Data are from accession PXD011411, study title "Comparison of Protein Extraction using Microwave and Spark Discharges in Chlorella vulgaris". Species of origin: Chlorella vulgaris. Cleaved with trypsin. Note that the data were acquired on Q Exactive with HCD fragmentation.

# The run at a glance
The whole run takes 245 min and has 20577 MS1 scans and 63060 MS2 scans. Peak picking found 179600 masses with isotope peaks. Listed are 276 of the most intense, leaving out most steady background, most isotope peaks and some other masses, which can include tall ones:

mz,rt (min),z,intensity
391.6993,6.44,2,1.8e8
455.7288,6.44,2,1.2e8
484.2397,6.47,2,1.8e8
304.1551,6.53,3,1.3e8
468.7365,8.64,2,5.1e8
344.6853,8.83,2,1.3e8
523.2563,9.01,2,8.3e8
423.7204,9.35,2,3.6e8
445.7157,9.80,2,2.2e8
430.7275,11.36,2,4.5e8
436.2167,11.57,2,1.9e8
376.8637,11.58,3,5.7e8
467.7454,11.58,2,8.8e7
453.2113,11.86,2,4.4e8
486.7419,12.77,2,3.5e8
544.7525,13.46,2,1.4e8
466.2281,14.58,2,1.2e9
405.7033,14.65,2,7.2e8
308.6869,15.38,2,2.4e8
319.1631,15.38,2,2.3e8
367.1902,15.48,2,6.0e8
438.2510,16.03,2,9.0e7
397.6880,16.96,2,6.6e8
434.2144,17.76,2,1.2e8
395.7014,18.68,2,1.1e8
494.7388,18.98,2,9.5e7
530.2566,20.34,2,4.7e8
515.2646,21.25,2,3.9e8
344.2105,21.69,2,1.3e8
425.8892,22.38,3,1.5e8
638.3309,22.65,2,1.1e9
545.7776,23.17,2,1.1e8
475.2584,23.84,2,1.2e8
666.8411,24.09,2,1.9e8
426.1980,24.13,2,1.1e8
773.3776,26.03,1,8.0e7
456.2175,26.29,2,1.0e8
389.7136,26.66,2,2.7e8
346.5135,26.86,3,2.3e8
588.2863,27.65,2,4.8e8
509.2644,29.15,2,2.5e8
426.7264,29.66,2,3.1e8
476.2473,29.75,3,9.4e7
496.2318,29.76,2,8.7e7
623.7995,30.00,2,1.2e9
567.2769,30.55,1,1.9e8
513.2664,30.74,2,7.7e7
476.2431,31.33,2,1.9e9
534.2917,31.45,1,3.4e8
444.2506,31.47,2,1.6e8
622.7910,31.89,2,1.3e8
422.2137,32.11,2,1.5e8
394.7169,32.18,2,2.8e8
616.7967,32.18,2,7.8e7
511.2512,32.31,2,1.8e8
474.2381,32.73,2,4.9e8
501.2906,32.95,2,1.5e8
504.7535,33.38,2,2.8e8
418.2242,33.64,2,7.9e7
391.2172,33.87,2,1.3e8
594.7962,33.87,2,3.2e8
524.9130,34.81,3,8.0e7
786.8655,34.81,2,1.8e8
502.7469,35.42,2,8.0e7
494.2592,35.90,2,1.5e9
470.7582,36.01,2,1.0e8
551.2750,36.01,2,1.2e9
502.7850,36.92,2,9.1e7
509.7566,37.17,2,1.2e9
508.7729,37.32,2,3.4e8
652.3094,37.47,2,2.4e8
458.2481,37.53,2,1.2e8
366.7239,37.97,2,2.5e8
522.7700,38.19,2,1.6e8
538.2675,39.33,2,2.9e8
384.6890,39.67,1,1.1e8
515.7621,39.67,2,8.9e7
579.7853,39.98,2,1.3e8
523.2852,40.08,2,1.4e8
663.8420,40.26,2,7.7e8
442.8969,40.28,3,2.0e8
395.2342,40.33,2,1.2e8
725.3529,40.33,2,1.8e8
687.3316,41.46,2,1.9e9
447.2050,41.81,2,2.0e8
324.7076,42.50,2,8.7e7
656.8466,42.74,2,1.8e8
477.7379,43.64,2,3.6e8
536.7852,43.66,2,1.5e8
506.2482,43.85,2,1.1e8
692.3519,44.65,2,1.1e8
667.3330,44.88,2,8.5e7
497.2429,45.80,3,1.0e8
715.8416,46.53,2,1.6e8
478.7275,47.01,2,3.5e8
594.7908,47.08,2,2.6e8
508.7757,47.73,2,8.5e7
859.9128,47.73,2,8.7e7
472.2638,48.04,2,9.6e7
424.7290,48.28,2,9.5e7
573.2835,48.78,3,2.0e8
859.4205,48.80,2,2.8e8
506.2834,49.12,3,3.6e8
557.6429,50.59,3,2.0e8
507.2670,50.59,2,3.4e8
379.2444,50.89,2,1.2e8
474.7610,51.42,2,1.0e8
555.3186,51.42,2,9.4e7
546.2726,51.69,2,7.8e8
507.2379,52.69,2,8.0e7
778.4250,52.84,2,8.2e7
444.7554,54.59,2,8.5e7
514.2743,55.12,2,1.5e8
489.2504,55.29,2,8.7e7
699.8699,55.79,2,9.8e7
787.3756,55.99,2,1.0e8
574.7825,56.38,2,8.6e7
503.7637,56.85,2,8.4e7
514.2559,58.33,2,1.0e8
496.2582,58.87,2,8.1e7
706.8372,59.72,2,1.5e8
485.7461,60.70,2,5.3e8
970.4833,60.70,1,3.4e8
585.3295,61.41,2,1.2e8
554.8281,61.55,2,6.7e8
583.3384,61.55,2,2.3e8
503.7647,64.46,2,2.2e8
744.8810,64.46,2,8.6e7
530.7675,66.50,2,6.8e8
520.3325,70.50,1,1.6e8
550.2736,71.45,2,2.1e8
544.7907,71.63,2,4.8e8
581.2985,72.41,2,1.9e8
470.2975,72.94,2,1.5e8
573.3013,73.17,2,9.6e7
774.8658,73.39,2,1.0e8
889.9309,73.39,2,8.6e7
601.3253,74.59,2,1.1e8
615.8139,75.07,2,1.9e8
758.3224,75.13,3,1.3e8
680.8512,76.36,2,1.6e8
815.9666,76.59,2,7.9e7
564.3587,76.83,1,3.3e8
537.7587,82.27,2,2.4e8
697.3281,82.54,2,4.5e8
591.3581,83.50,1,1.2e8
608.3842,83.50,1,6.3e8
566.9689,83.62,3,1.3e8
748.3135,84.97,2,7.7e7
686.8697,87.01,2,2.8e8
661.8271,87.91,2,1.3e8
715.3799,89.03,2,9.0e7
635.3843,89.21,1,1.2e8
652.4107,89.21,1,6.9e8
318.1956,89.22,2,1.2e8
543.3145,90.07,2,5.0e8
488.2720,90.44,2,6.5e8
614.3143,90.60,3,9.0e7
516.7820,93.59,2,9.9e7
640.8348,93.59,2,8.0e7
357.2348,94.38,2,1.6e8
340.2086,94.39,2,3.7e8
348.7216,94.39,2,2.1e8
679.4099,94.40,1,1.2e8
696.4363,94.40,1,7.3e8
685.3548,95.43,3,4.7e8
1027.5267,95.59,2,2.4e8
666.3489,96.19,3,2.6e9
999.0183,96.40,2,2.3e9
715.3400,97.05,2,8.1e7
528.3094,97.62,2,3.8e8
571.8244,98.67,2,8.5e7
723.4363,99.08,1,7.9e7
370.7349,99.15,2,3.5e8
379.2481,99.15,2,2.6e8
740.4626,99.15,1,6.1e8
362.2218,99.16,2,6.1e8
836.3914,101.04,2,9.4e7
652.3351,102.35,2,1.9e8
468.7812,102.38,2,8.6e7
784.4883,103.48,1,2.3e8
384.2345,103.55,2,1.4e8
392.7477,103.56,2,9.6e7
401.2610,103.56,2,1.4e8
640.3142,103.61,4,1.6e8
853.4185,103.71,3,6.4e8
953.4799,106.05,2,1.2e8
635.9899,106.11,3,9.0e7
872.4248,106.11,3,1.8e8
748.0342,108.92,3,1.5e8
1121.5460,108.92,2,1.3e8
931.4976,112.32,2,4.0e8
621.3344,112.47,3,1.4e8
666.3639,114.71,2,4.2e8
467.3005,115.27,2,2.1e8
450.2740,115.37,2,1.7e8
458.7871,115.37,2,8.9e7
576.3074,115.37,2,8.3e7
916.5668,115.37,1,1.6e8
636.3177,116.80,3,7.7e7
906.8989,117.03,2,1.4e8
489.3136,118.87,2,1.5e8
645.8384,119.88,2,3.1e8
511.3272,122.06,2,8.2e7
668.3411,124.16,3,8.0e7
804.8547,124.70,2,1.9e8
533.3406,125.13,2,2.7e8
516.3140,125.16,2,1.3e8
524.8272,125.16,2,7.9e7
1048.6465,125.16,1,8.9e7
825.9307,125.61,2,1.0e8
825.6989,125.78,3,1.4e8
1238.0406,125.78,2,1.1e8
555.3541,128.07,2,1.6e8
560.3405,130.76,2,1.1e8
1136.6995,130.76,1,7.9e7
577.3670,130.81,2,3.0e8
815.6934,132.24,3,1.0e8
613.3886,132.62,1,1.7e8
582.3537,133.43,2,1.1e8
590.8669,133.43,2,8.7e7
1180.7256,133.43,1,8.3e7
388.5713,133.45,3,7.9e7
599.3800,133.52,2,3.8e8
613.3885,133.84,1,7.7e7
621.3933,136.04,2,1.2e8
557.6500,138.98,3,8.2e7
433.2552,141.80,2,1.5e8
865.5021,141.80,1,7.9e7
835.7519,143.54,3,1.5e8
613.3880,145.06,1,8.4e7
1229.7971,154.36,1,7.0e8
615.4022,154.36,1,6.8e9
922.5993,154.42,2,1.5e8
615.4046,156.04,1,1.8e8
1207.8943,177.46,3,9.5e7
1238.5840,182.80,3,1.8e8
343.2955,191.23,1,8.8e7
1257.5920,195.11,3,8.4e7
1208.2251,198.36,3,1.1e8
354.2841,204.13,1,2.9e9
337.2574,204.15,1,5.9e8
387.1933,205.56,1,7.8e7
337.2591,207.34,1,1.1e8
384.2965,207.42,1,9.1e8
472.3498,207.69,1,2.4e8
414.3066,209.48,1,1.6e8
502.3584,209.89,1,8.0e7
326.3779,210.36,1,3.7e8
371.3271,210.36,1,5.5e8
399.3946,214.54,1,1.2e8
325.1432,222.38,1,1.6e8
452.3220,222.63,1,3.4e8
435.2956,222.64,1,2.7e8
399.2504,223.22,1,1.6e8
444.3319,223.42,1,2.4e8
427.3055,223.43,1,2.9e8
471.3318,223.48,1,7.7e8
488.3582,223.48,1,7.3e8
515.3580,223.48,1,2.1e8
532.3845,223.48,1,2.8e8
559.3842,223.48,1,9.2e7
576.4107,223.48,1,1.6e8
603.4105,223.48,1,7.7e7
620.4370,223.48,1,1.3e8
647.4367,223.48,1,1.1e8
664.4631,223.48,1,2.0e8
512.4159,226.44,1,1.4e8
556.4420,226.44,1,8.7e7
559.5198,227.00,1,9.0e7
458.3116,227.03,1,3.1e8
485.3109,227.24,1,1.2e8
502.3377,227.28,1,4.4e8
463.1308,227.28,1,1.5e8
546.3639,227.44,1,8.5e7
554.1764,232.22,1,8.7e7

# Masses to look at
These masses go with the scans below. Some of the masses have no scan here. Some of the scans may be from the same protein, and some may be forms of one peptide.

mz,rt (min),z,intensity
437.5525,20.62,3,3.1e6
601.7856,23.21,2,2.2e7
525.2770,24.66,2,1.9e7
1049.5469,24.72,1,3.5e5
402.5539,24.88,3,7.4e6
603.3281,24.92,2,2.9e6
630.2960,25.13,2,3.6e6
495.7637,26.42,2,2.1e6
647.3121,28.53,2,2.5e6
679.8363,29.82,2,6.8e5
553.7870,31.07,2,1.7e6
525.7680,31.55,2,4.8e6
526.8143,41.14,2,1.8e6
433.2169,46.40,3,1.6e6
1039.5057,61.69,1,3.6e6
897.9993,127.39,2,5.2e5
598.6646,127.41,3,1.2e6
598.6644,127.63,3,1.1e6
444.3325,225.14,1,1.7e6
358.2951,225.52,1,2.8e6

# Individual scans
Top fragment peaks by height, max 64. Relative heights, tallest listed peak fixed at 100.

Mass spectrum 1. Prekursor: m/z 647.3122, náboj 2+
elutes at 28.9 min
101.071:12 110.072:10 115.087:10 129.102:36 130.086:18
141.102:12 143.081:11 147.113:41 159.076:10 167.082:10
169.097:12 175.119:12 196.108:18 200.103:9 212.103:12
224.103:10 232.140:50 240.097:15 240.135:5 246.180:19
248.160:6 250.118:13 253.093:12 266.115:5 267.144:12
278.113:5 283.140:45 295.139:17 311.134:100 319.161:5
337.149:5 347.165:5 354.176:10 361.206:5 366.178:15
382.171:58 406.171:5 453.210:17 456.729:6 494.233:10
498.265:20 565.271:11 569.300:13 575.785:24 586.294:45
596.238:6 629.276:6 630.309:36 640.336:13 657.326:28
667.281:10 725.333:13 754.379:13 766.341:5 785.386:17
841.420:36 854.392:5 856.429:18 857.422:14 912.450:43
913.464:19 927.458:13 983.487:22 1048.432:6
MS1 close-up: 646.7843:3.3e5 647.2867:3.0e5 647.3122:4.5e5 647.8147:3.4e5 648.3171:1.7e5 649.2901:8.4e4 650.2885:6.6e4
Rank 1: (pyro)-QGAAAASNAAHDVK
Conf.: secure, 99%
Source protein: Uncharacterized protein (D9Q98_001403, A0A9D4U1S6)
Ion assignments:
147.113  y1 +K
246.180  y2 +V
361.206  y3 +D
498.265  y4 +H
569.300  y5 +A
640.336  y6 +A
754.379  y7 +N
841.420  y8 +S
912.450  y9 +A
456.729  y9^2+
983.487  y10 +A
240.097  b3 +(pyro)-QGA
311.134  b4 +A
382.171  b5 +A
453.210  b6 +A
1048.432  b12
129.102  y1-H2O
130.086  y1-NH3
212.103  a3
283.140  a4
354.176  a5
115.087  internal AA-CO
143.081  internal AA
159.076  internal AS
200.103  internal GAA
253.093  internal HD
101.071  imm. Q
110.072  imm. H

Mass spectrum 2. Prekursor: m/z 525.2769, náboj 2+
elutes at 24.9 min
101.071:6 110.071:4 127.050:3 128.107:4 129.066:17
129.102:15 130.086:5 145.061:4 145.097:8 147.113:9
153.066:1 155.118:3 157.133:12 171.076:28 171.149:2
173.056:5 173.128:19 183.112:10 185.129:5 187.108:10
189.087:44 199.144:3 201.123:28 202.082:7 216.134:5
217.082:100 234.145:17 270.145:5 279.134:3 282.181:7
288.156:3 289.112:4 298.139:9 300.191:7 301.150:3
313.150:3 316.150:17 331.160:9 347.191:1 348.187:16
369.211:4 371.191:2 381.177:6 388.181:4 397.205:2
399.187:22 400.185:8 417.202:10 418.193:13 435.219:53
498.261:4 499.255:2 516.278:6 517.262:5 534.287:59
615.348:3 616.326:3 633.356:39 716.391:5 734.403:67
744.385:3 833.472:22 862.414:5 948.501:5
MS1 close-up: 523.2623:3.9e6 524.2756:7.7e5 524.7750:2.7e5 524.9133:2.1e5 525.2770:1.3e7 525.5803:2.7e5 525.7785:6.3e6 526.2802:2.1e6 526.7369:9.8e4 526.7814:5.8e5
Rank 1: TDVTVVSNSK
Conf.: secure, 99%
Source protein: Uncharacterized protein (D9Q98_001403, A0A9D4U1S6)
Ion assignments:
147.113  y1 +K
234.145  y2 +S
348.187  y3 +N
435.219  y4 +S
534.287  y5 +V
633.356  y6 +V
734.403  y7 +T
833.472  y8 +V
948.501  y9 +D
217.082  b2 +TD
316.150  b3 +V
417.202  b4 +T
129.102  y1-H2O
130.086  y1-NH3
216.134  y2-H2O
331.160  y3-NH3
418.193  y4-NH3
517.262  y5-NH3
615.348  y6-H2O
616.326  y6-NH3
716.391  y7-H2O
298.139  b3-H2O
399.187  b4-H2O
189.087  a2
288.156  a3
171.149  internal VV-CO
173.128  internal VT-CO
183.112  internal VT-H2O
187.108  internal VS
199.144  internal VV
201.123  internal VT
202.082  internal SN
282.181  internal VTV-H2O
289.112  internal SNS
300.191  internal VTV
301.150  internal VSN
388.181  internal VSNS

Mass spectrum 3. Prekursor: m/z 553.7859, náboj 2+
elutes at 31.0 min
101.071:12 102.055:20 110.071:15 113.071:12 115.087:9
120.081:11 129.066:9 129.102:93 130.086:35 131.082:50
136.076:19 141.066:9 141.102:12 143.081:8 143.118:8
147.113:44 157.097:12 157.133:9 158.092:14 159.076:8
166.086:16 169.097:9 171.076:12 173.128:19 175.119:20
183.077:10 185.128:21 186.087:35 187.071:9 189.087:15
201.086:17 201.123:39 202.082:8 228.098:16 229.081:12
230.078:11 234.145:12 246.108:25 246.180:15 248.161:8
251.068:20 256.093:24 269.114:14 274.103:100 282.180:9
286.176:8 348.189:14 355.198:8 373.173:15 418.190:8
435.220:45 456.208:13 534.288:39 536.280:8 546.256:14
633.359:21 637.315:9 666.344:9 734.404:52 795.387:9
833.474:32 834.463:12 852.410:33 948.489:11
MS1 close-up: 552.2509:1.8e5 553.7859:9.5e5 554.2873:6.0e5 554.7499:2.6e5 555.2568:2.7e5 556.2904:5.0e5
Compared with scan 2, the neutral mass is about 57.02 Da heavier. Shared peaks include that scan's y1, y2, y3, y4, y5, y6, y7 and y8. Shifted by that mass: scan 2's b2 to 274.103, b3 to 373.173.
Rank 1: (cam)-TDVTVVSNSK
Conf.: probable, 90%
Source protein: Uncharacterized protein (D9Q98_001403, A0A9D4U1S6)
Ion assignments:
147.113  y1 +K
234.145  y2 +S
348.189  y3 +N
435.220  y4 +S
534.288  y5 +V
633.359  y6 +V
734.404  y7 +T
833.474  y8 +V
159.076  b1 +(cam)-T
274.103  b2 +D
373.173  b3 +V
129.102  y1-H2O
130.086  y1-NH3
418.190  y4-NH3
256.093  b2-H2O
456.208  b4-H2O
131.082  a1
246.108  a2
173.128  internal VT-CO
201.123  internal VT
202.082  internal SN
286.176  internal VVS

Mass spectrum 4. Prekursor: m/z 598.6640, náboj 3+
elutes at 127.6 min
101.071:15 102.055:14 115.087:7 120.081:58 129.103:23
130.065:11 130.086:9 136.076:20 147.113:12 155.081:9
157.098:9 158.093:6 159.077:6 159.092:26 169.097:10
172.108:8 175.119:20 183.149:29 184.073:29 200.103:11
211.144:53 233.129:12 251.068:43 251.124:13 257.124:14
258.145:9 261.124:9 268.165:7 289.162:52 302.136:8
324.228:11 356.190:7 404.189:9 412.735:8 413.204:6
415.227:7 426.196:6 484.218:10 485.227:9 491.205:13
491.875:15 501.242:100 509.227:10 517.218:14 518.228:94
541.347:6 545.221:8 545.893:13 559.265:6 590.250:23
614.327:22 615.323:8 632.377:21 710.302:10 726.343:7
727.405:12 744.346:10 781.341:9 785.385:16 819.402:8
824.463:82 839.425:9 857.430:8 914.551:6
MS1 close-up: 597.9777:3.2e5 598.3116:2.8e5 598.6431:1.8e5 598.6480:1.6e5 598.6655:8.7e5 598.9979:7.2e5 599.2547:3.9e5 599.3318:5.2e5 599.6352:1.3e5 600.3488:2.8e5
Rank 1: GTANVTEALLPLIPDGGR
Conf.: secure, 99%
Source protein: Carbonyl reductase (D9Q98_000681, A0A9D4TYI6)
Ion assignments:
175.119  y1 +R
289.162  y3 +GG
404.189  y4 +D
501.242  y5 +P
251.124  y5^2+
614.327  y6 +I
727.405  y7 +L
824.463  y8 +P
412.735  y8^2+
159.077  b2 +GT
744.346  b8
857.430  b9 +L
158.093  y1-NH3
484.218  y5-NH3
426.196  b5-NH3
726.343  b8-H2O
839.425  b9-H2O
302.136  internal TEA
324.228  internal LLP
102.055  imm. E

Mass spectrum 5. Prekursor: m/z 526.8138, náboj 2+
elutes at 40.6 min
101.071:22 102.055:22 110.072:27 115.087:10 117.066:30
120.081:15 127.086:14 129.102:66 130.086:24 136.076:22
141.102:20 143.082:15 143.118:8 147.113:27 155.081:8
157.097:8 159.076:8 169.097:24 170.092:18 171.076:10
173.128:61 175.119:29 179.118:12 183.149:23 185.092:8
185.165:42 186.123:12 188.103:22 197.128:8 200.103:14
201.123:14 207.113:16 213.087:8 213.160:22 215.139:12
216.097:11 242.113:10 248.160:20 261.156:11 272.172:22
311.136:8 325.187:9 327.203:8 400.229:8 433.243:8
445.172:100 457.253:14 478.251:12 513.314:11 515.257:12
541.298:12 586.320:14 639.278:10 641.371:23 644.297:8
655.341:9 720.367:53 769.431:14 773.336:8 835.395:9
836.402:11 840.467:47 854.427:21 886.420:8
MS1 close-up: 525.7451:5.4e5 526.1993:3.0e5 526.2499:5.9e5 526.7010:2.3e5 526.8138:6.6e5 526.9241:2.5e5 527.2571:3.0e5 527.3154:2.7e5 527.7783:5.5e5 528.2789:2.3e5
Rank 1: VLAQQLQPR
Conf.: secure, 99%
Source protein: Carbonyl reductase (D9Q98_000681, A0A9D4TYI6)
Ion assignments:
175.119  y1 +R
272.172  y2 +P
400.229  y3 +Q
513.314  y4 +L
641.371  y5 +Q
769.431  y6 +Q
840.467  y7 +A
213.160  b2 +VL
185.165  a2
101.071  imm. Q

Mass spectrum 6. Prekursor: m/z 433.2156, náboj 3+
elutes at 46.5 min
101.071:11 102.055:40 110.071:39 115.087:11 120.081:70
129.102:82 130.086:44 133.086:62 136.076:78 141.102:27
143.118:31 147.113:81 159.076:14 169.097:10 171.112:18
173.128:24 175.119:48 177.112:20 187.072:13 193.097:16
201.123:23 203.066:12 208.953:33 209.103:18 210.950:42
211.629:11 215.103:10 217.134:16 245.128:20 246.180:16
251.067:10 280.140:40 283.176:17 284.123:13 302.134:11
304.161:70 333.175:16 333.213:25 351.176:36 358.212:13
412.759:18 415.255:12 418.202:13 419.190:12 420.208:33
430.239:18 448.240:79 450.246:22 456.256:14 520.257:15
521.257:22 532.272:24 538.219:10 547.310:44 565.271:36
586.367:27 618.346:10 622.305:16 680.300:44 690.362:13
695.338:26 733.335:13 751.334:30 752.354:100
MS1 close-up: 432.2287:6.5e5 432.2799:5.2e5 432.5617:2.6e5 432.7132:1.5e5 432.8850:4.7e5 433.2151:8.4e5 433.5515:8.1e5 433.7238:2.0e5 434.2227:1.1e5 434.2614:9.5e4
Rank 1: AAHAVDDAVDSVK
Conf.: secure, 99%
Source protein: a variant or close relative of Uncharacterized protein (D9Q98_001403, A0A9D4U1S6)
Ion assignments:
147.113  y1 +K
246.180  y2 +V
333.213  y3 +S
448.240  y4 +D
547.310  y5 +V
618.346  y6 +A
280.140  b3 +AAH
351.176  b4 +A
450.246  b5 +V
565.271  b6 +D
680.300  b7 +D
751.334  b8 +A
129.102  y1-H2O
130.086  y1-NH3
115.087  a2
284.123  internal VDS-H2O
302.134  internal VDS
110.071  imm. H

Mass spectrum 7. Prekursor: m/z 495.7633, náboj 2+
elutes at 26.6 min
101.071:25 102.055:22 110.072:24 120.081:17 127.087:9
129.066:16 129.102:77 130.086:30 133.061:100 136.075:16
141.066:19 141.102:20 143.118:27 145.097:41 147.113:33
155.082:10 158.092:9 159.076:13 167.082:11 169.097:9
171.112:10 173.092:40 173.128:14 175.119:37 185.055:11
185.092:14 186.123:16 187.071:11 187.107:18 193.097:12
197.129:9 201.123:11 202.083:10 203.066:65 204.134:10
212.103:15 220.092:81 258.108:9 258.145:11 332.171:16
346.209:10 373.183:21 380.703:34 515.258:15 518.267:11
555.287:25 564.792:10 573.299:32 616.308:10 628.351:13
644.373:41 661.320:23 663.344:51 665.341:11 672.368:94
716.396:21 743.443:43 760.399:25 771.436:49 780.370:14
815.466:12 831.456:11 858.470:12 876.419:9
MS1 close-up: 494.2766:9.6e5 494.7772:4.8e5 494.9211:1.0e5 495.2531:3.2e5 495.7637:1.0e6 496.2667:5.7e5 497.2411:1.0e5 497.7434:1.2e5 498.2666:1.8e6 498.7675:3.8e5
Rank 1: RTDVTVVSN
Conf.: secure, 99%
Source protein: Uncharacterized protein (D9Q98_001403, A0A9D4U1S6)
Ion assignments:
133.061  y1 +N
220.092  y2 +S
373.183  b3 +RTD
573.299  b5 +VT
672.368  b6 +V
771.436  b7 +V
858.470  b8 +S
202.083  y2-H2O
203.066  y2-NH3
555.287  b5-H2O
644.373  a6
743.443  a7

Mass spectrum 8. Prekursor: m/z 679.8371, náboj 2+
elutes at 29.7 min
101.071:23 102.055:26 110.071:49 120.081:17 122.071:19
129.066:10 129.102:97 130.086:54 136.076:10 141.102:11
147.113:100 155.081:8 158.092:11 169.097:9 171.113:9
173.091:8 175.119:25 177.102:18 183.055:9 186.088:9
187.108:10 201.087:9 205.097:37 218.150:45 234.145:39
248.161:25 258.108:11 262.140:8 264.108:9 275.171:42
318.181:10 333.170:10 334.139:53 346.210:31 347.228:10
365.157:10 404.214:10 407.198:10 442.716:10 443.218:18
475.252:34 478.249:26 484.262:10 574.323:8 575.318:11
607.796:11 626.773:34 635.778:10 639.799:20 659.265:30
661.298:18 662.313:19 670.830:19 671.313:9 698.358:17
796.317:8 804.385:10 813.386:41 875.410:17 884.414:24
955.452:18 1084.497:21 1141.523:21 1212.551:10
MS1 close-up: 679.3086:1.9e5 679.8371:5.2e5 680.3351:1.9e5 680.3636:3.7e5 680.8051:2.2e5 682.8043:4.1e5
Rank 1: RAANAVDDAAEGAK
Conf.: secure, 99%
Source protein: Uncharacterized protein (D9Q98_001403, A0A9D4U1S6)
Ion assignments:
147.113  y1 +K
218.150  y2 +A
275.171  y3 +G
404.214  y4 +E
475.252  y5 +A
875.410  y9
484.262  b5
698.358  b7 +VD
813.386  b8 +D
407.198  b8^2+
884.414  b9 +A
442.716  b9^2+
955.452  b10 +A
1084.497  b11 +E
1141.523  b12 +G
1212.551  b13 +A
129.102  y1-H2O
130.086  y1-NH3
670.830  parent-H2O^2+
258.108  internal DAA
102.055  imm. E

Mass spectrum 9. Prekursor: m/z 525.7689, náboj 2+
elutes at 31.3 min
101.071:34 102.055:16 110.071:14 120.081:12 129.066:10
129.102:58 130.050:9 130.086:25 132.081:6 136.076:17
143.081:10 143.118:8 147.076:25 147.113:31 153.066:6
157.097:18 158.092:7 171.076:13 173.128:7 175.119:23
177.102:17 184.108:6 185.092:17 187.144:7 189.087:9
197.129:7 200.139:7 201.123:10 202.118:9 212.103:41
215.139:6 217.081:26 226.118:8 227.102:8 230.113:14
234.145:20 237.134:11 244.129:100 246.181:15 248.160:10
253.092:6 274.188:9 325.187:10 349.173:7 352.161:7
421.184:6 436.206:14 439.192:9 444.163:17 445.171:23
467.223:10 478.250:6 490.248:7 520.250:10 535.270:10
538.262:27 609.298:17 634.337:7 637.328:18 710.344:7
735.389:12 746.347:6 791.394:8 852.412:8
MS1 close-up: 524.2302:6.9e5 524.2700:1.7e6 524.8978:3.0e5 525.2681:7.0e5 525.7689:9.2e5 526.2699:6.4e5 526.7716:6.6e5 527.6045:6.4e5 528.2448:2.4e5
Against scan 2, this peptide measures about 0.98 Da heavier. Shared peaks include that scan's b2, y1 and y2. Moved by the same mass: scan 2's y3 to 349.173, y4 to 436.206, y5 to 535.270, y6 to 634.337, y7 to 735.389.
Rank 1: TDVTVVSN(deam)SK
Conf.: secure, 99%
Source protein: Uncharacterized protein (D9Q98_001403, A0A9D4U1S6)
Ion assignments:
147.113  y1 +K
234.145  y2 +S
349.173  y3 +N(deam)
436.206  y4 +S
535.270  y5 +V
634.337  y6 +V
735.389  y7 +T
217.081  b2 +TD
129.102  y1-H2O
130.086  y1-NH3
189.087  a2

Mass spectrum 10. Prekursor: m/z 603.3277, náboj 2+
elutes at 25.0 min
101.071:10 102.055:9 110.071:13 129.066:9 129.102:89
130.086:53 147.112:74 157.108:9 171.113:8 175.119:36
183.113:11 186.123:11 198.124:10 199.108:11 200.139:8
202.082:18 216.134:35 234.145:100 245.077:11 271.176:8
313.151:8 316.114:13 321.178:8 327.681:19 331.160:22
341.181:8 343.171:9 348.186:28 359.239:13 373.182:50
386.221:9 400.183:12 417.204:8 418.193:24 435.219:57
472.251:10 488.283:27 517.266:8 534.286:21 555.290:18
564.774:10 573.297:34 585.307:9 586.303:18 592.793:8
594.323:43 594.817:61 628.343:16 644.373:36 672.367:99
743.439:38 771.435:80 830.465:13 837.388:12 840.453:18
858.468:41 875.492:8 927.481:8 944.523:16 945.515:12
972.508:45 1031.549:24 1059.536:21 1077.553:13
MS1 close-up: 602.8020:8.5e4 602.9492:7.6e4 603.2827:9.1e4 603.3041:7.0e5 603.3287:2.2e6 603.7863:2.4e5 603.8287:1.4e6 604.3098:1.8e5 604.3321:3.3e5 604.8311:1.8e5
Against scan 3, the neutral mass is about 99.08 Da heavier. The peaks in common include that scan's y1, y2, y3, y4 and y5. Shifted by that mass: scan 3's b2 to 373.182 (b3 here), b3 to 472.251 (b4 here).
Rank 1: RTDVTVVSNSK
Conf.: secure, 99%
Source protein: Uncharacterized protein (D9Q98_001403, A0A9D4U1S6)
Ion assignments:
147.112  y1 +K
234.145  y2 +S
348.186  y3 +N
435.219  y4 +S
534.286  y5 +V
373.182  b3 +RTD
472.251  b4 +V
573.297  b5 +T
672.367  b6 +V
771.435  b7 +V
386.221  b7^2+
858.468  b8 +S
972.508  b9 +N
1059.536  b10 +S
129.102  y1-H2O
130.086  y1-NH3
216.134  y2-H2O
331.160  y3-NH3
417.204  y4-H2O
418.193  y4-NH3
517.266  y5-NH3
555.290  b5-H2O
327.681  b6-H2O^2+
840.453  b8-H2O
644.373  a6
743.439  a7
1031.549  a10
594.323  parent-H2O^2+
594.817  parent-NH3^2+
202.082  internal SN

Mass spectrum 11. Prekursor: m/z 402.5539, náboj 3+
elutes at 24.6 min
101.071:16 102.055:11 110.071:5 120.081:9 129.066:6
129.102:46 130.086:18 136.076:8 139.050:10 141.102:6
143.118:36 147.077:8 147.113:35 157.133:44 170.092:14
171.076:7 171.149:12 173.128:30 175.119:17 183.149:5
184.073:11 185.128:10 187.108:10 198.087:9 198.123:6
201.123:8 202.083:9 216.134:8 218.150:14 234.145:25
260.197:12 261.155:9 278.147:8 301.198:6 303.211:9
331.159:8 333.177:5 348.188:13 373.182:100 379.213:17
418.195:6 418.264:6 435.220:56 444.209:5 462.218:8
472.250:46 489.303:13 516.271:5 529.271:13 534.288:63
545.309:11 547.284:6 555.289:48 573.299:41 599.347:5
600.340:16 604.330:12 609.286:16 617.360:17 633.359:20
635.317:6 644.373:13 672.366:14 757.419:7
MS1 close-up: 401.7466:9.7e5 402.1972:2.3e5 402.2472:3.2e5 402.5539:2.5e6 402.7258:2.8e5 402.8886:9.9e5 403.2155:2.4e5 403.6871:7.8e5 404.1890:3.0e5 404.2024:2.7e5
The same neutral mass as scan 10, at another charge and at about the same time. The peaks in common include that scan's b4, b5, b6, y1, y2, y3, y4 and y5.
Rank 1: RTDVTVVSNSK
Conf.: secure, 99%
Source protein: Uncharacterized protein (D9Q98_001403, A0A9D4U1S6)
Ion assignments:
147.113  y1 +K
234.145  y2 +S
348.188  y3 +N
435.220  y4 +S
534.288  y5 +V
633.359  y6 +V
373.182  b3 +RTD
472.250  b4 +V
573.299  b5 +T
672.366  b6 +V
129.102  y1-H2O
130.086  y1-NH3
216.134  y2-H2O
331.159  y3-NH3
418.195  y4-NH3
555.289  b5-H2O
278.147  b5-H2O^2+
644.373  a6
173.128  internal VT-CO
184.073  internal SN-H2O
187.108  internal VS
201.123  internal VT
202.083  internal SN

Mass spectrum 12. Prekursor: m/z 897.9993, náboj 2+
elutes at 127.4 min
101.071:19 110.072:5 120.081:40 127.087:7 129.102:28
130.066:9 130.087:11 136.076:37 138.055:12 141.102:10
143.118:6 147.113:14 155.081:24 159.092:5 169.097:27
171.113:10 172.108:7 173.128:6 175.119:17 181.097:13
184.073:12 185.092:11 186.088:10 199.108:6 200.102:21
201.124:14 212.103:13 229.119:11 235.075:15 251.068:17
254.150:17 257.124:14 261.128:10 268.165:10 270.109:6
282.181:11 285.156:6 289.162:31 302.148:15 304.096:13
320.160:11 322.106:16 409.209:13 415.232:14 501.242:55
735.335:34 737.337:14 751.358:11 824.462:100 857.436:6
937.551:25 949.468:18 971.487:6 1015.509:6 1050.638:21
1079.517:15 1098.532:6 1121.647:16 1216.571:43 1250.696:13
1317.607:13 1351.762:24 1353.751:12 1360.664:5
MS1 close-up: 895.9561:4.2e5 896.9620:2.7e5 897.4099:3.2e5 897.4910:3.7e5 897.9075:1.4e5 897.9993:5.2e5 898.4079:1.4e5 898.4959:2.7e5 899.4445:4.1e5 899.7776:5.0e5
Rank 1: GTANVTEALLPLIPDGGR via the M+1 peak
Conf.: probable, 90%
Source protein: Carbonyl reductase (D9Q98_000681, A0A9D4TYI6)
Ion assignments:
175.119  y1 +R
289.162  y3 +GG
501.242  y5 +PD
824.462  y8 +PLI
937.551  y9 +L
1050.638  y10 +L
1250.696  y12 +EA
1351.762  y13 +T
857.436  b9
212.103  b3-H2O
270.109  internal PDG
285.156  internal ANV

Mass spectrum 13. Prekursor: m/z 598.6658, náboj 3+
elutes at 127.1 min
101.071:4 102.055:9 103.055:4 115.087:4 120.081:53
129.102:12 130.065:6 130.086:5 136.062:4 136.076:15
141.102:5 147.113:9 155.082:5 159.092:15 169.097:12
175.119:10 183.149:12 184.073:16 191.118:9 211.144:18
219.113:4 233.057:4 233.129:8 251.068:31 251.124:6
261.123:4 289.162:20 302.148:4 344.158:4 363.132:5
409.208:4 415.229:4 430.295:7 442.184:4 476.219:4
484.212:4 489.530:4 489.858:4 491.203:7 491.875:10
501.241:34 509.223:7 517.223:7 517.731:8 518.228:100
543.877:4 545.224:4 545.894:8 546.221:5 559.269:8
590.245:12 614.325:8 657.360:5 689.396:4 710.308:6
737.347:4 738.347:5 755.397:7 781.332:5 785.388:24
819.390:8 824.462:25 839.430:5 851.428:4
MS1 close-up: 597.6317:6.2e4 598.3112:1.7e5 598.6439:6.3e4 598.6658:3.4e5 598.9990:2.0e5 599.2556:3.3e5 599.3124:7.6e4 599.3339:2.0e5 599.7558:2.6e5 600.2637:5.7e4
Same precursor as scan 4. The peaks in common include that scan's y1, y3, y5, y5^2+, y6 and y8.
Rank 1: GTANVTEALLPLIPDGGR
Conf.: probable, 90%
Source protein: Carbonyl reductase (D9Q98_000681, A0A9D4TYI6)
Ion assignments:
175.119  y1 +R
289.162  y3 +GG
501.241  y5 +PD
251.124  y5^2+
614.325  y6 +I
824.462  y8 +PL
344.158  b4
484.212  y5-NH3
839.430  b9-H2O
102.055  imm. E

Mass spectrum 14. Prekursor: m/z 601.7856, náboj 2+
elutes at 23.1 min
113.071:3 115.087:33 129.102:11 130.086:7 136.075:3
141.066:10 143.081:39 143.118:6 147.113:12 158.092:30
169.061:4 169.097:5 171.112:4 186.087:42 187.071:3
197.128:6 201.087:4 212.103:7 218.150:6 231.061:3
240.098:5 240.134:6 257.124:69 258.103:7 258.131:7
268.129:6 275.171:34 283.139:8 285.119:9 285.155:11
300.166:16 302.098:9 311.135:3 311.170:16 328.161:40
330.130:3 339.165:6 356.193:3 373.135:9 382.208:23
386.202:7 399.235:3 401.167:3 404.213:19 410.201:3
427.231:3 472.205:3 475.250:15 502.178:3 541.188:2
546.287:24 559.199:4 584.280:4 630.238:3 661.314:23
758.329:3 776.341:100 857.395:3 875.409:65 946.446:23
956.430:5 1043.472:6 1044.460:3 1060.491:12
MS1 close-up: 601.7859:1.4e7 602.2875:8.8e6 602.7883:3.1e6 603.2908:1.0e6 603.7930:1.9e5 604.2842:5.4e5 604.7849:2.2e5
Against scan 8, the neutral mass is about 156.10 Da lighter. The peaks in common include that scan's y1, y2, y3, y4, y5 and y9. Shifted by that mass: that scan's b5 to 328.161 (b4 here).
Rank 1: AANAVDDAAEGAK
Conf.: secure, 99%
Source protein: Uncharacterized protein (D9Q98_001403, A0A9D4U1S6)
Ion assignments:
147.113  y1 +K
218.150  y2 +A
275.171  y3 +G
404.213  y4 +E
475.250  y5 +A
546.287  y6 +A
661.314  y7 +D
776.341  y8 +D
875.409  y9 +V
946.446  y10 +A
1060.491  y11 +N
143.081  b2 +AA
257.124  b3 +N
328.161  b4 +A
427.231  b5 +V
129.102  y1-H2O
130.086  y1-NH3
386.202  y4-H2O
758.329  y8-H2O
857.395  y9-H2O
240.098  b3-NH3
311.135  b4-NH3
410.201  b5-NH3
115.087  a2
300.166  a4
399.235  a5
143.118  internal AV-CO
158.092  internal AN-CO
171.112  internal AV
186.087  internal AN
187.071  internal DA
201.087  internal AE
231.061  internal DD
285.155  internal NAV
302.098  internal DDA
330.130  internal VDD
356.193  internal ANAV
373.135  internal DDAA
401.167  internal AVDD

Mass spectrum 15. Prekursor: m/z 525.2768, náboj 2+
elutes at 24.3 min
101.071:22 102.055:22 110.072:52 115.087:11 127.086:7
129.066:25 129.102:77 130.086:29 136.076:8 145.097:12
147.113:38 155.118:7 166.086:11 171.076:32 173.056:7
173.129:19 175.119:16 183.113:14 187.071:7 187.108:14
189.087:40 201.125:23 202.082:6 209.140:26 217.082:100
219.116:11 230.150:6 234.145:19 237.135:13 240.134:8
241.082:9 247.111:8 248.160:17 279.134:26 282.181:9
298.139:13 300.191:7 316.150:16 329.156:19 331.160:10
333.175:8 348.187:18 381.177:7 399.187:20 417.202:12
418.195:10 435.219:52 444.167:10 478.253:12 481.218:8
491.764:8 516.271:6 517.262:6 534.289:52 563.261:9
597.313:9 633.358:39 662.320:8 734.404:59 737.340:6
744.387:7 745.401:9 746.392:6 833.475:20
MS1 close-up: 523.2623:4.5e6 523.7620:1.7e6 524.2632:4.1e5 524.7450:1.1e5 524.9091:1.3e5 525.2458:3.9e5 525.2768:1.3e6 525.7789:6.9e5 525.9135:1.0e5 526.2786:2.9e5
Same precursor as scan 2. Recurring here: scan 2's y1, y2, y3, y4, y5, y6, y7 and y8.
Rank 1: TDVTVVSNSK
Conf.: secure, 99%
Source protein: Uncharacterized protein (D9Q98_001403, A0A9D4U1S6)
Ion assignments:
147.113  y1 +K
234.145  y2 +S
348.187  y3 +N
435.219  y4 +S
534.289  y5 +V
633.358  y6 +V
734.404  y7 +T
833.475  y8 +V
217.082  b2 +TD
316.150  b3 +V
417.202  b4 +T
516.271  b5 +V
129.102  y1-H2O
130.086  y1-NH3
331.160  y3-NH3
418.195  y4-NH3
517.262  y5-NH3
298.139  b3-H2O
399.187  b4-H2O
189.087  a2
173.129  internal VT-CO
183.113  internal VT-H2O
187.108  internal VS
201.125  internal VT
202.082  internal SN
282.181  internal VTV-H2O
300.191  internal VTV

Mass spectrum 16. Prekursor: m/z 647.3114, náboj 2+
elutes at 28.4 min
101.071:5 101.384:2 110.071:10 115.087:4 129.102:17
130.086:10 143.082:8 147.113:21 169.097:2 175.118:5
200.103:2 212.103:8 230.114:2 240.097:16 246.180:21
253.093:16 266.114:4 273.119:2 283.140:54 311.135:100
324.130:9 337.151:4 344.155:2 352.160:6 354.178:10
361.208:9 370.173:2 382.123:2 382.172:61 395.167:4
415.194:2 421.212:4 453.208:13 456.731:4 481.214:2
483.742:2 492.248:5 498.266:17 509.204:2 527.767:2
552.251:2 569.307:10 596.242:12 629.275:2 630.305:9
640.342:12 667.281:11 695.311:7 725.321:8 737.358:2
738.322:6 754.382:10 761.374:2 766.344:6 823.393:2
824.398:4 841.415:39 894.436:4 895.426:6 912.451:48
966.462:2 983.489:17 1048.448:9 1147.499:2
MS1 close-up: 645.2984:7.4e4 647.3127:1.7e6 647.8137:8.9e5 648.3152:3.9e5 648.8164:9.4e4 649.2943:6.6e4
The same precursor as scan 1. Shared peaks include scan 1's y4, y5, y6, y7, y8, y9, y9^2+ and y10.
Rank 1: (pyro)-QGAAAASNAAHDVK
Conf.: secure, 99%
Source protein: Uncharacterized protein (D9Q98_001403, A0A9D4U1S6)
Ion assignments:
147.113  y1 +K
246.180  y2 +V
361.208  y3 +D
498.266  y4 +H
569.307  y5 +A
640.342  y6 +A
754.382  y7 +N
841.415  y8 +S
421.212  y8^2+
912.451  y9 +A
456.731  y9^2+
983.489  y10 +A
492.248  y10^2+
527.767  y11^2+ +A
240.097  b3 +(pyro)-QGA
311.135  b4 +A
382.172  b5 +A
453.208  b6 +A
725.321  b9 +SNA
1048.448  b12 +AHD
129.102  y1-H2O
130.086  y1-NH3
737.358  y7-NH3
894.436  y9-H2O
895.426  y9-NH3
966.462  y10-NH3
212.103  a3
283.140  a4
354.178  a5
115.087  internal AA-CO
143.082  internal AA
200.103  internal GAA
230.114  internal AAS
253.093  internal HD
273.119  internal ASN
324.130  internal AHD
344.155  internal AASN
352.160  internal HDV
395.167  internal AAHD
101.071  imm. Q
110.071  imm. H

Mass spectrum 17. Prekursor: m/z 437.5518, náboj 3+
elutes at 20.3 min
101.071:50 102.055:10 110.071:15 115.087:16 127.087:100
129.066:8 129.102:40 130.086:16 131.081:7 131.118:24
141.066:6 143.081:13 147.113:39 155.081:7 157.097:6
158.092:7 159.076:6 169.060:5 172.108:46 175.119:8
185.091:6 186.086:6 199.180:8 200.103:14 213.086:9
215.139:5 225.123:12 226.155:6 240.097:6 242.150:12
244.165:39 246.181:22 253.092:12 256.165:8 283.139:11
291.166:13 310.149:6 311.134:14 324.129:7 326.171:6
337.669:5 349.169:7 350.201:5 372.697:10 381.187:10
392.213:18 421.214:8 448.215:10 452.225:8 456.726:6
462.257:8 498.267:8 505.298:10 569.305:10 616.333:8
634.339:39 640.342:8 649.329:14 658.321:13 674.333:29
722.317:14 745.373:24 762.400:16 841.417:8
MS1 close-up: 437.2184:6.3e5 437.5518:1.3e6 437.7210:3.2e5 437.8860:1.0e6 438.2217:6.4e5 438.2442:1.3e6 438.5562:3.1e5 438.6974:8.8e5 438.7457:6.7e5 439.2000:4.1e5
Compared with scan 1, this peptide measures about 17.02 Da heavier. The peaks in common include that scan's y1, y2, y4, y5, y6, y8 and y9^2+.
Rank 1: QGAAAASNAAHDVK
Conf.: secure, 99%
Source protein: Uncharacterized protein (D9Q98_001403, A0A9D4U1S6)
Ion assignments:
147.113  y1 +K
246.181  y2 +V
498.267  y4 +HD
569.305  y5 +A
640.342  y6 +A
841.417  y8 +SN
421.214  y8^2+
456.726  y9^2+ +A
186.086  b2 +QG
129.102  y1-H2O
130.086  y1-NH3
448.215  y9-NH3^2+
169.060  b2-NH3
240.097  b3-NH3
310.149  b4-H2O
311.134  b4-NH3
381.187  b5-H2O
452.225  b6-H2O
101.071  a1
158.092  a2
200.103  internal GAA
324.129  internal AHD
110.071  imm. H

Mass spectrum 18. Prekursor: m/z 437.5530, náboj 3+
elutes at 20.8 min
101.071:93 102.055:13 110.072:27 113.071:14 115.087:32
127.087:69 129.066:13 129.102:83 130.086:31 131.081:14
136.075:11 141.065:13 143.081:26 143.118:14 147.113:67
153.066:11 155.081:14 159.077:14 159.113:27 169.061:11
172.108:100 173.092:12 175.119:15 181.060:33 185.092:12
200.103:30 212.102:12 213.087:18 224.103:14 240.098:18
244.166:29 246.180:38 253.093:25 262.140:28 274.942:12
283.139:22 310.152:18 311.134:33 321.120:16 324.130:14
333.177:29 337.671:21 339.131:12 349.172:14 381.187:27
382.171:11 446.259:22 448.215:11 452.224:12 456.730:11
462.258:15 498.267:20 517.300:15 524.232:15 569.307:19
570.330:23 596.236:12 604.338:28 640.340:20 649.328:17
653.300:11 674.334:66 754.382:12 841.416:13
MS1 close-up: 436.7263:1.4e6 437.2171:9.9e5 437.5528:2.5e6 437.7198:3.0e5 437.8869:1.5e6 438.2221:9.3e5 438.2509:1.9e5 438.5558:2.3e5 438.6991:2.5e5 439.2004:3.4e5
Same precursor as scan 17. Shared peaks include scan 17's y1, y2, y4, y5, y6, y8 and y9^2+.
Rank 1: QGAAAASNAAHDVK
Conf.: secure, 99%
Source protein: Uncharacterized protein (D9Q98_001403, A0A9D4U1S6)
Ion assignments:
147.113  y1 +K
246.180  y2 +V
498.267  y4 +HD
569.307  y5 +A
640.340  y6 +A
754.382  y7 +N
841.416  y8 +S
456.730  y9^2+ +A
129.102  y1-H2O
130.086  y1-NH3
448.215  y9-NH3^2+
169.061  b2-NH3
240.098  b3-NH3
310.152  b4-H2O
311.134  b4-NH3
381.187  b5-H2O
382.171  b5-NH3
452.224  b6-H2O
653.300  b8-H2O
524.232  b12-H2O^2+
101.071  a1
200.103  internal GAA
324.130  internal AHD
110.072  imm. H

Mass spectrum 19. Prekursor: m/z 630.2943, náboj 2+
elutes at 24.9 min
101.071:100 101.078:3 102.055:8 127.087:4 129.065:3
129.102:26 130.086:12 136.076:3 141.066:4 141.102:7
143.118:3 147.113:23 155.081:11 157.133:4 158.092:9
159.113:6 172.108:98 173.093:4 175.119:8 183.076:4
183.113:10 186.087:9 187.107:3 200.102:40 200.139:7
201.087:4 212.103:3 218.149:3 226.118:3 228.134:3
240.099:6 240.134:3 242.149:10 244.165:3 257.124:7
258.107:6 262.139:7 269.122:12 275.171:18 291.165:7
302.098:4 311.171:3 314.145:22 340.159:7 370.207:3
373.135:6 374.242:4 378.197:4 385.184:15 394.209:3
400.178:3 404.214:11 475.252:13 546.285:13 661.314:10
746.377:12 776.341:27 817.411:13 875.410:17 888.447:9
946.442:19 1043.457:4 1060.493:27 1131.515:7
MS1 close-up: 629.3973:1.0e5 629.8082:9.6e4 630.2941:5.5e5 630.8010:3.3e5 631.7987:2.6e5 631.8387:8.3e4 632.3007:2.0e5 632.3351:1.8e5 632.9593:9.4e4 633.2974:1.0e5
Compared with scan 14, this peptide measures about 57.02 Da heavier. The peaks in common include scan 14's y4, y5, y6, y7, y8, y9, y10 and y11. Moved by the same mass: that scan's b2 to 200.102, b3 to 314.145, b4 to 385.184.
Rank 1: (cam)-AANAVDDAAEGAK
Conf.: probable, 85%
Source protein: Uncharacterized protein (D9Q98_001403, A0A9D4U1S6)
Ion assignments:
147.113  y1 +K
218.149  y2 +A
275.171  y3 +G
404.214  y4 +E
475.252  y5 +A
546.285  y6 +A
661.314  y7 +D
776.341  y8 +D
875.410  y9 +V
946.442  y10 +A
1060.493  y11 +N
129.065  b1 +(cam)-A
200.102  b2 +A
314.145  b3 +N
385.184  b4 +A
129.102  y1-H2O
130.086  y1-NH3
200.139  y2-H2O
1043.457  y11-NH3
101.071  a1
172.108  a2
158.092  internal AN-CO
173.093  internal AE-CO
183.076  internal AE-H2O
186.087  internal AN
201.087  internal AE
257.124  internal ANA
258.107  internal DAA
302.098  internal DDA
373.135  internal DDAA
102.055  imm. E

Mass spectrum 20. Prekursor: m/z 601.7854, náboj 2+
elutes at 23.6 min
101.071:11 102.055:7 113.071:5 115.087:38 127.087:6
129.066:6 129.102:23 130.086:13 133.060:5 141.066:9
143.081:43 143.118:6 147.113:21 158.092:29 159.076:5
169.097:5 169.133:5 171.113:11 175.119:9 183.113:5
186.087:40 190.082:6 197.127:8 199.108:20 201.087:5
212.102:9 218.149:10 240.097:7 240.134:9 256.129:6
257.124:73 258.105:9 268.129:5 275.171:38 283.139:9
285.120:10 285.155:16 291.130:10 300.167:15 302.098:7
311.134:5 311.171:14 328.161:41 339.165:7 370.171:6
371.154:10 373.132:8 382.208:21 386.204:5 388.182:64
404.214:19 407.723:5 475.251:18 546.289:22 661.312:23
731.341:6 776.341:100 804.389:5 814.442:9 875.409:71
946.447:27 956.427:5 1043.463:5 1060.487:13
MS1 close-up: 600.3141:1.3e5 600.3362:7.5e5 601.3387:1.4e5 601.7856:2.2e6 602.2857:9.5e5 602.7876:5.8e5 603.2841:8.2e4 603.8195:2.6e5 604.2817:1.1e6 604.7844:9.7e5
Same precursor as scan 14. Recurring here: that scan's y4, y5, y6, y7, y8, y9, y10 and y11.
Rank 1: AANAVDDAAEGAK
Conf.: secure, 99%
Source protein: Uncharacterized protein (D9Q98_001403, A0A9D4U1S6)
Ion assignments:
147.113  y1 +K
218.149  y2 +A
275.171  y3 +G
404.214  y4 +E
475.251  y5 +A
546.289  y6 +A
661.312  y7 +D
776.341  y8 +D
875.409  y9 +V
946.447  y10 +A
1060.487  y11 +N
143.081  b2 +AA
257.124  b3 +N
328.161  b4 +A
129.102  y1-H2O
130.086  y1-NH3
386.204  y4-H2O
1043.463  y11-NH3
240.097  b3-NH3
311.134  b4-NH3
115.087  a2
300.167  a4
101.071  internal GA-CO
129.066  internal GA
143.118  internal AV-CO
158.092  internal AN-CO
171.113  internal AV
186.087  internal AN
201.087  internal AE
285.155  internal NAV
302.098  internal DDA
373.132  internal DDAA
102.055  imm. E

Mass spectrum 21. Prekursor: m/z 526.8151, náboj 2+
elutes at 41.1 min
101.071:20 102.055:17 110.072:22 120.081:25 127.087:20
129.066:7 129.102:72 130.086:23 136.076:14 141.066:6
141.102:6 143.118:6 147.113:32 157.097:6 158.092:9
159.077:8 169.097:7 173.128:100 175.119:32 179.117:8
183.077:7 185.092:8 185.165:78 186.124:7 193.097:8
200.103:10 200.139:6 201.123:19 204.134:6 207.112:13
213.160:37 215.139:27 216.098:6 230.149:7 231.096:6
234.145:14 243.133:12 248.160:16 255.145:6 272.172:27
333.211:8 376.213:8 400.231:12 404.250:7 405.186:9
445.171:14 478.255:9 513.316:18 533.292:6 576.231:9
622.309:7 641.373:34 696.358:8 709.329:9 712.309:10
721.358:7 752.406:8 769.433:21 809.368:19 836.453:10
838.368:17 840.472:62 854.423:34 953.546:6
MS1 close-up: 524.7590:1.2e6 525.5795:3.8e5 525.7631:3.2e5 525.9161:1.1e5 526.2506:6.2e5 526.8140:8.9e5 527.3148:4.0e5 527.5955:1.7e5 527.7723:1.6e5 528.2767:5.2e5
The same precursor as scan 5. The peaks in common include scan 5's b2, y1, y2, y3, y4, y5, y6 and y7.
Rank 1: VLAQQLQPR
Conf.: secure, 99%
Source protein: Carbonyl reductase (D9Q98_000681, A0A9D4TYI6)
Ion assignments:
175.119  y1 +R
272.172  y2 +P
400.231  y3 +Q
513.316  y4 +L
641.373  y5 +Q
769.433  y6 +Q
840.472  y7 +A
953.546  y8 +L
213.160  b2 +VL
158.092  y1-NH3
255.145  y2-NH3
752.406  y6-NH3
185.165  a2
101.071  imm. Q
Apparently also in the isolation window: SLGTYEASVK (2+), giving y1 147.113, b2 201.123, y3 333.211, y4 404.250, y5 533.292, y6 696.358, b8 809.368, y8 854.423

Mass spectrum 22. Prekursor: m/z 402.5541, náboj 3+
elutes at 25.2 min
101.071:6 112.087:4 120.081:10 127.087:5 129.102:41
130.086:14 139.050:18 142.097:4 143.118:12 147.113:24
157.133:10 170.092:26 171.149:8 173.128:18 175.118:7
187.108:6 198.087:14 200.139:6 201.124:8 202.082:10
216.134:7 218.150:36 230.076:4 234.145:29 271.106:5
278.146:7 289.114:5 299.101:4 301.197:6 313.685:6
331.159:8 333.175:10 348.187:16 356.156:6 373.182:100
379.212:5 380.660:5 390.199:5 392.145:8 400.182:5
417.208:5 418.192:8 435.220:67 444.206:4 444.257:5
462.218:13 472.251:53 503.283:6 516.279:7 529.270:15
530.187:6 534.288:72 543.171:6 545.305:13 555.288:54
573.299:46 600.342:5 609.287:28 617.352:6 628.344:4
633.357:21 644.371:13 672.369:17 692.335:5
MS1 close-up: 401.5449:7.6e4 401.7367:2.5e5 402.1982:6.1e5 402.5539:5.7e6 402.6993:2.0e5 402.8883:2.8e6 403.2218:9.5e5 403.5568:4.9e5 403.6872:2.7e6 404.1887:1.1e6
Same neutral mass as scan 10, at another charge and at about the same time. Recurring here: that scan's b4, b5, b6, y1, y2, y3, y4 and y5.
Rank 1: RTDVTVVSNSK
Conf.: secure, 99%
Source protein: Uncharacterized protein (D9Q98_001403, A0A9D4U1S6)
Ion assignments:
147.113  y1 +K
234.145  y2 +S
348.187  y3 +N
435.220  y4 +S
534.288  y5 +V
633.357  y6 +V
373.182  b3 +RTD
472.251  b4 +V
573.299  b5 +T
672.369  b6 +V
129.102  y1-H2O
130.086  y1-NH3
216.134  y2-H2O
331.159  y3-NH3
417.208  y4-H2O
418.192  y4-NH3
516.279  y5-H2O
356.156  b3-NH3
555.288  b5-H2O
278.146  b5-H2O^2+
444.257  a4
545.305  a5
644.371  a6
173.128  internal VT-CO
187.108  internal VS
201.124  internal VT
202.082  internal SN
289.114  internal SNS
112.087  imm. R-NH3

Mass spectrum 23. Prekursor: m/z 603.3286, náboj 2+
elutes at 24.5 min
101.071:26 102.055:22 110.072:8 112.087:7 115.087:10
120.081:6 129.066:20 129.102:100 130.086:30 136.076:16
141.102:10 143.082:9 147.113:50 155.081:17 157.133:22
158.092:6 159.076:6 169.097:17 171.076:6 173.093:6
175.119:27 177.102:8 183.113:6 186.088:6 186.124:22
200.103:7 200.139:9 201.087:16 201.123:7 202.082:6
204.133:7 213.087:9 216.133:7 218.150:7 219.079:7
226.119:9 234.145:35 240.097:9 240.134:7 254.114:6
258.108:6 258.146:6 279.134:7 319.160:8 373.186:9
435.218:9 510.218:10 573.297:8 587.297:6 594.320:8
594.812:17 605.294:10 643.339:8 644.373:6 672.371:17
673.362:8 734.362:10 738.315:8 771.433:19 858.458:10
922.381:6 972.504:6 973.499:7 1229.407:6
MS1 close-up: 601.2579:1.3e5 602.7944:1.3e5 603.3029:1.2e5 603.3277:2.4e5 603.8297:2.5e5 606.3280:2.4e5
The same precursor as scan 10. Recurring here: scan 10's b5, b6, b7, b8, b9, y1, y2 and y4.
Rank 1: RTDVTVVSNSK
Conf.: secure, 99%
Source protein: Uncharacterized protein (D9Q98_001403, A0A9D4U1S6)
Ion assignments:
147.113  y1 +K
234.145  y2 +S
435.218  y4 +SN
373.186  b3 +RTD
573.297  b5 +VT
672.371  b6 +V
771.433  b7 +V
858.458  b8 +S
972.504  b9 +N
129.102  y1-H2O
130.086  y1-NH3
216.133  y2-H2O
644.373  a6
594.320  parent-H2O^2+
594.812  parent-NH3^2+
112.087  imm. R-NH3

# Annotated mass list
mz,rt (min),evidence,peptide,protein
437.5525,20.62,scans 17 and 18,QGAAAASNAAHDVK,Uncharacterized protein (A0A9D4U1S6)
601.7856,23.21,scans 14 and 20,AANAVDDAAEGAK,Uncharacterized protein (A0A9D4U1S6)
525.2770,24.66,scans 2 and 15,TDVTVVSNSK,Uncharacterized protein (A0A9D4U1S6)
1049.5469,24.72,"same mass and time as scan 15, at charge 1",TDVTVVSNSK,Uncharacterized protein (A0A9D4U1S6)
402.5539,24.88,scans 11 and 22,RTDVTVVSNSK,Uncharacterized protein (A0A9D4U1S6)
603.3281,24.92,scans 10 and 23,RTDVTVVSNSK,Uncharacterized protein (A0A9D4U1S6)
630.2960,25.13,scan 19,(cam)-AANAVDDAAEGAK,Uncharacterized protein (A0A9D4U1S6)
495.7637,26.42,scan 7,RTDVTVVSN,Uncharacterized protein (A0A9D4U1S6)
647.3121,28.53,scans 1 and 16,(pyro)-QGAAAASNAAHDVK,Uncharacterized protein (A0A9D4U1S6)
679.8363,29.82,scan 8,RAANAVDDAAEGAK,Uncharacterized protein (A0A9D4U1S6)
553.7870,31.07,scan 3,(cam)-TDVTVVSNSK,Uncharacterized protein (A0A9D4U1S6)
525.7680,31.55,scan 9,TDVTVVSN(deam)SK,Uncharacterized protein (A0A9D4U1S6)
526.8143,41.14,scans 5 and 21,VLAQQLQPR,Carbonyl reductase (A0A9D4TYI6)
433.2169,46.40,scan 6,AAHAVDDAVDSVK,a variant or close relative of Uncharacterized protein (A0A9D4U1S6)
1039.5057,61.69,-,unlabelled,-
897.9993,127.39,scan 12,GTANVTEALLPLIPDGGR via the M+1 peak,Carbonyl reductase (A0A9D4TYI6)
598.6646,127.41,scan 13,GTANVTEALLPLIPDGGR,Carbonyl reductase (A0A9D4TYI6)
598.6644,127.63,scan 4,GTANVTEALLPLIPDGGR,Carbonyl reductase (A0A9D4TYI6)
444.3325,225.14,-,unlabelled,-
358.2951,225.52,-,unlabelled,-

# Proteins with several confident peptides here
- Scans 1, 2, 3, 6, 7, 8, 9, 10, 11, 14, 15, 16, 17, 18, 19, 20, 22 and 23: 7 peptides of Uncharacterized protein (D9Q98_001403, A0A9D4U1S6) or of its close relatives.
- Scans 4, 5, 12, 13 and 21: 2 peptides of Carbonyl reductase (D9Q98_000681, A0A9D4TYI6). These scans cover residues 116-133 and 204-212 of its 272 residues.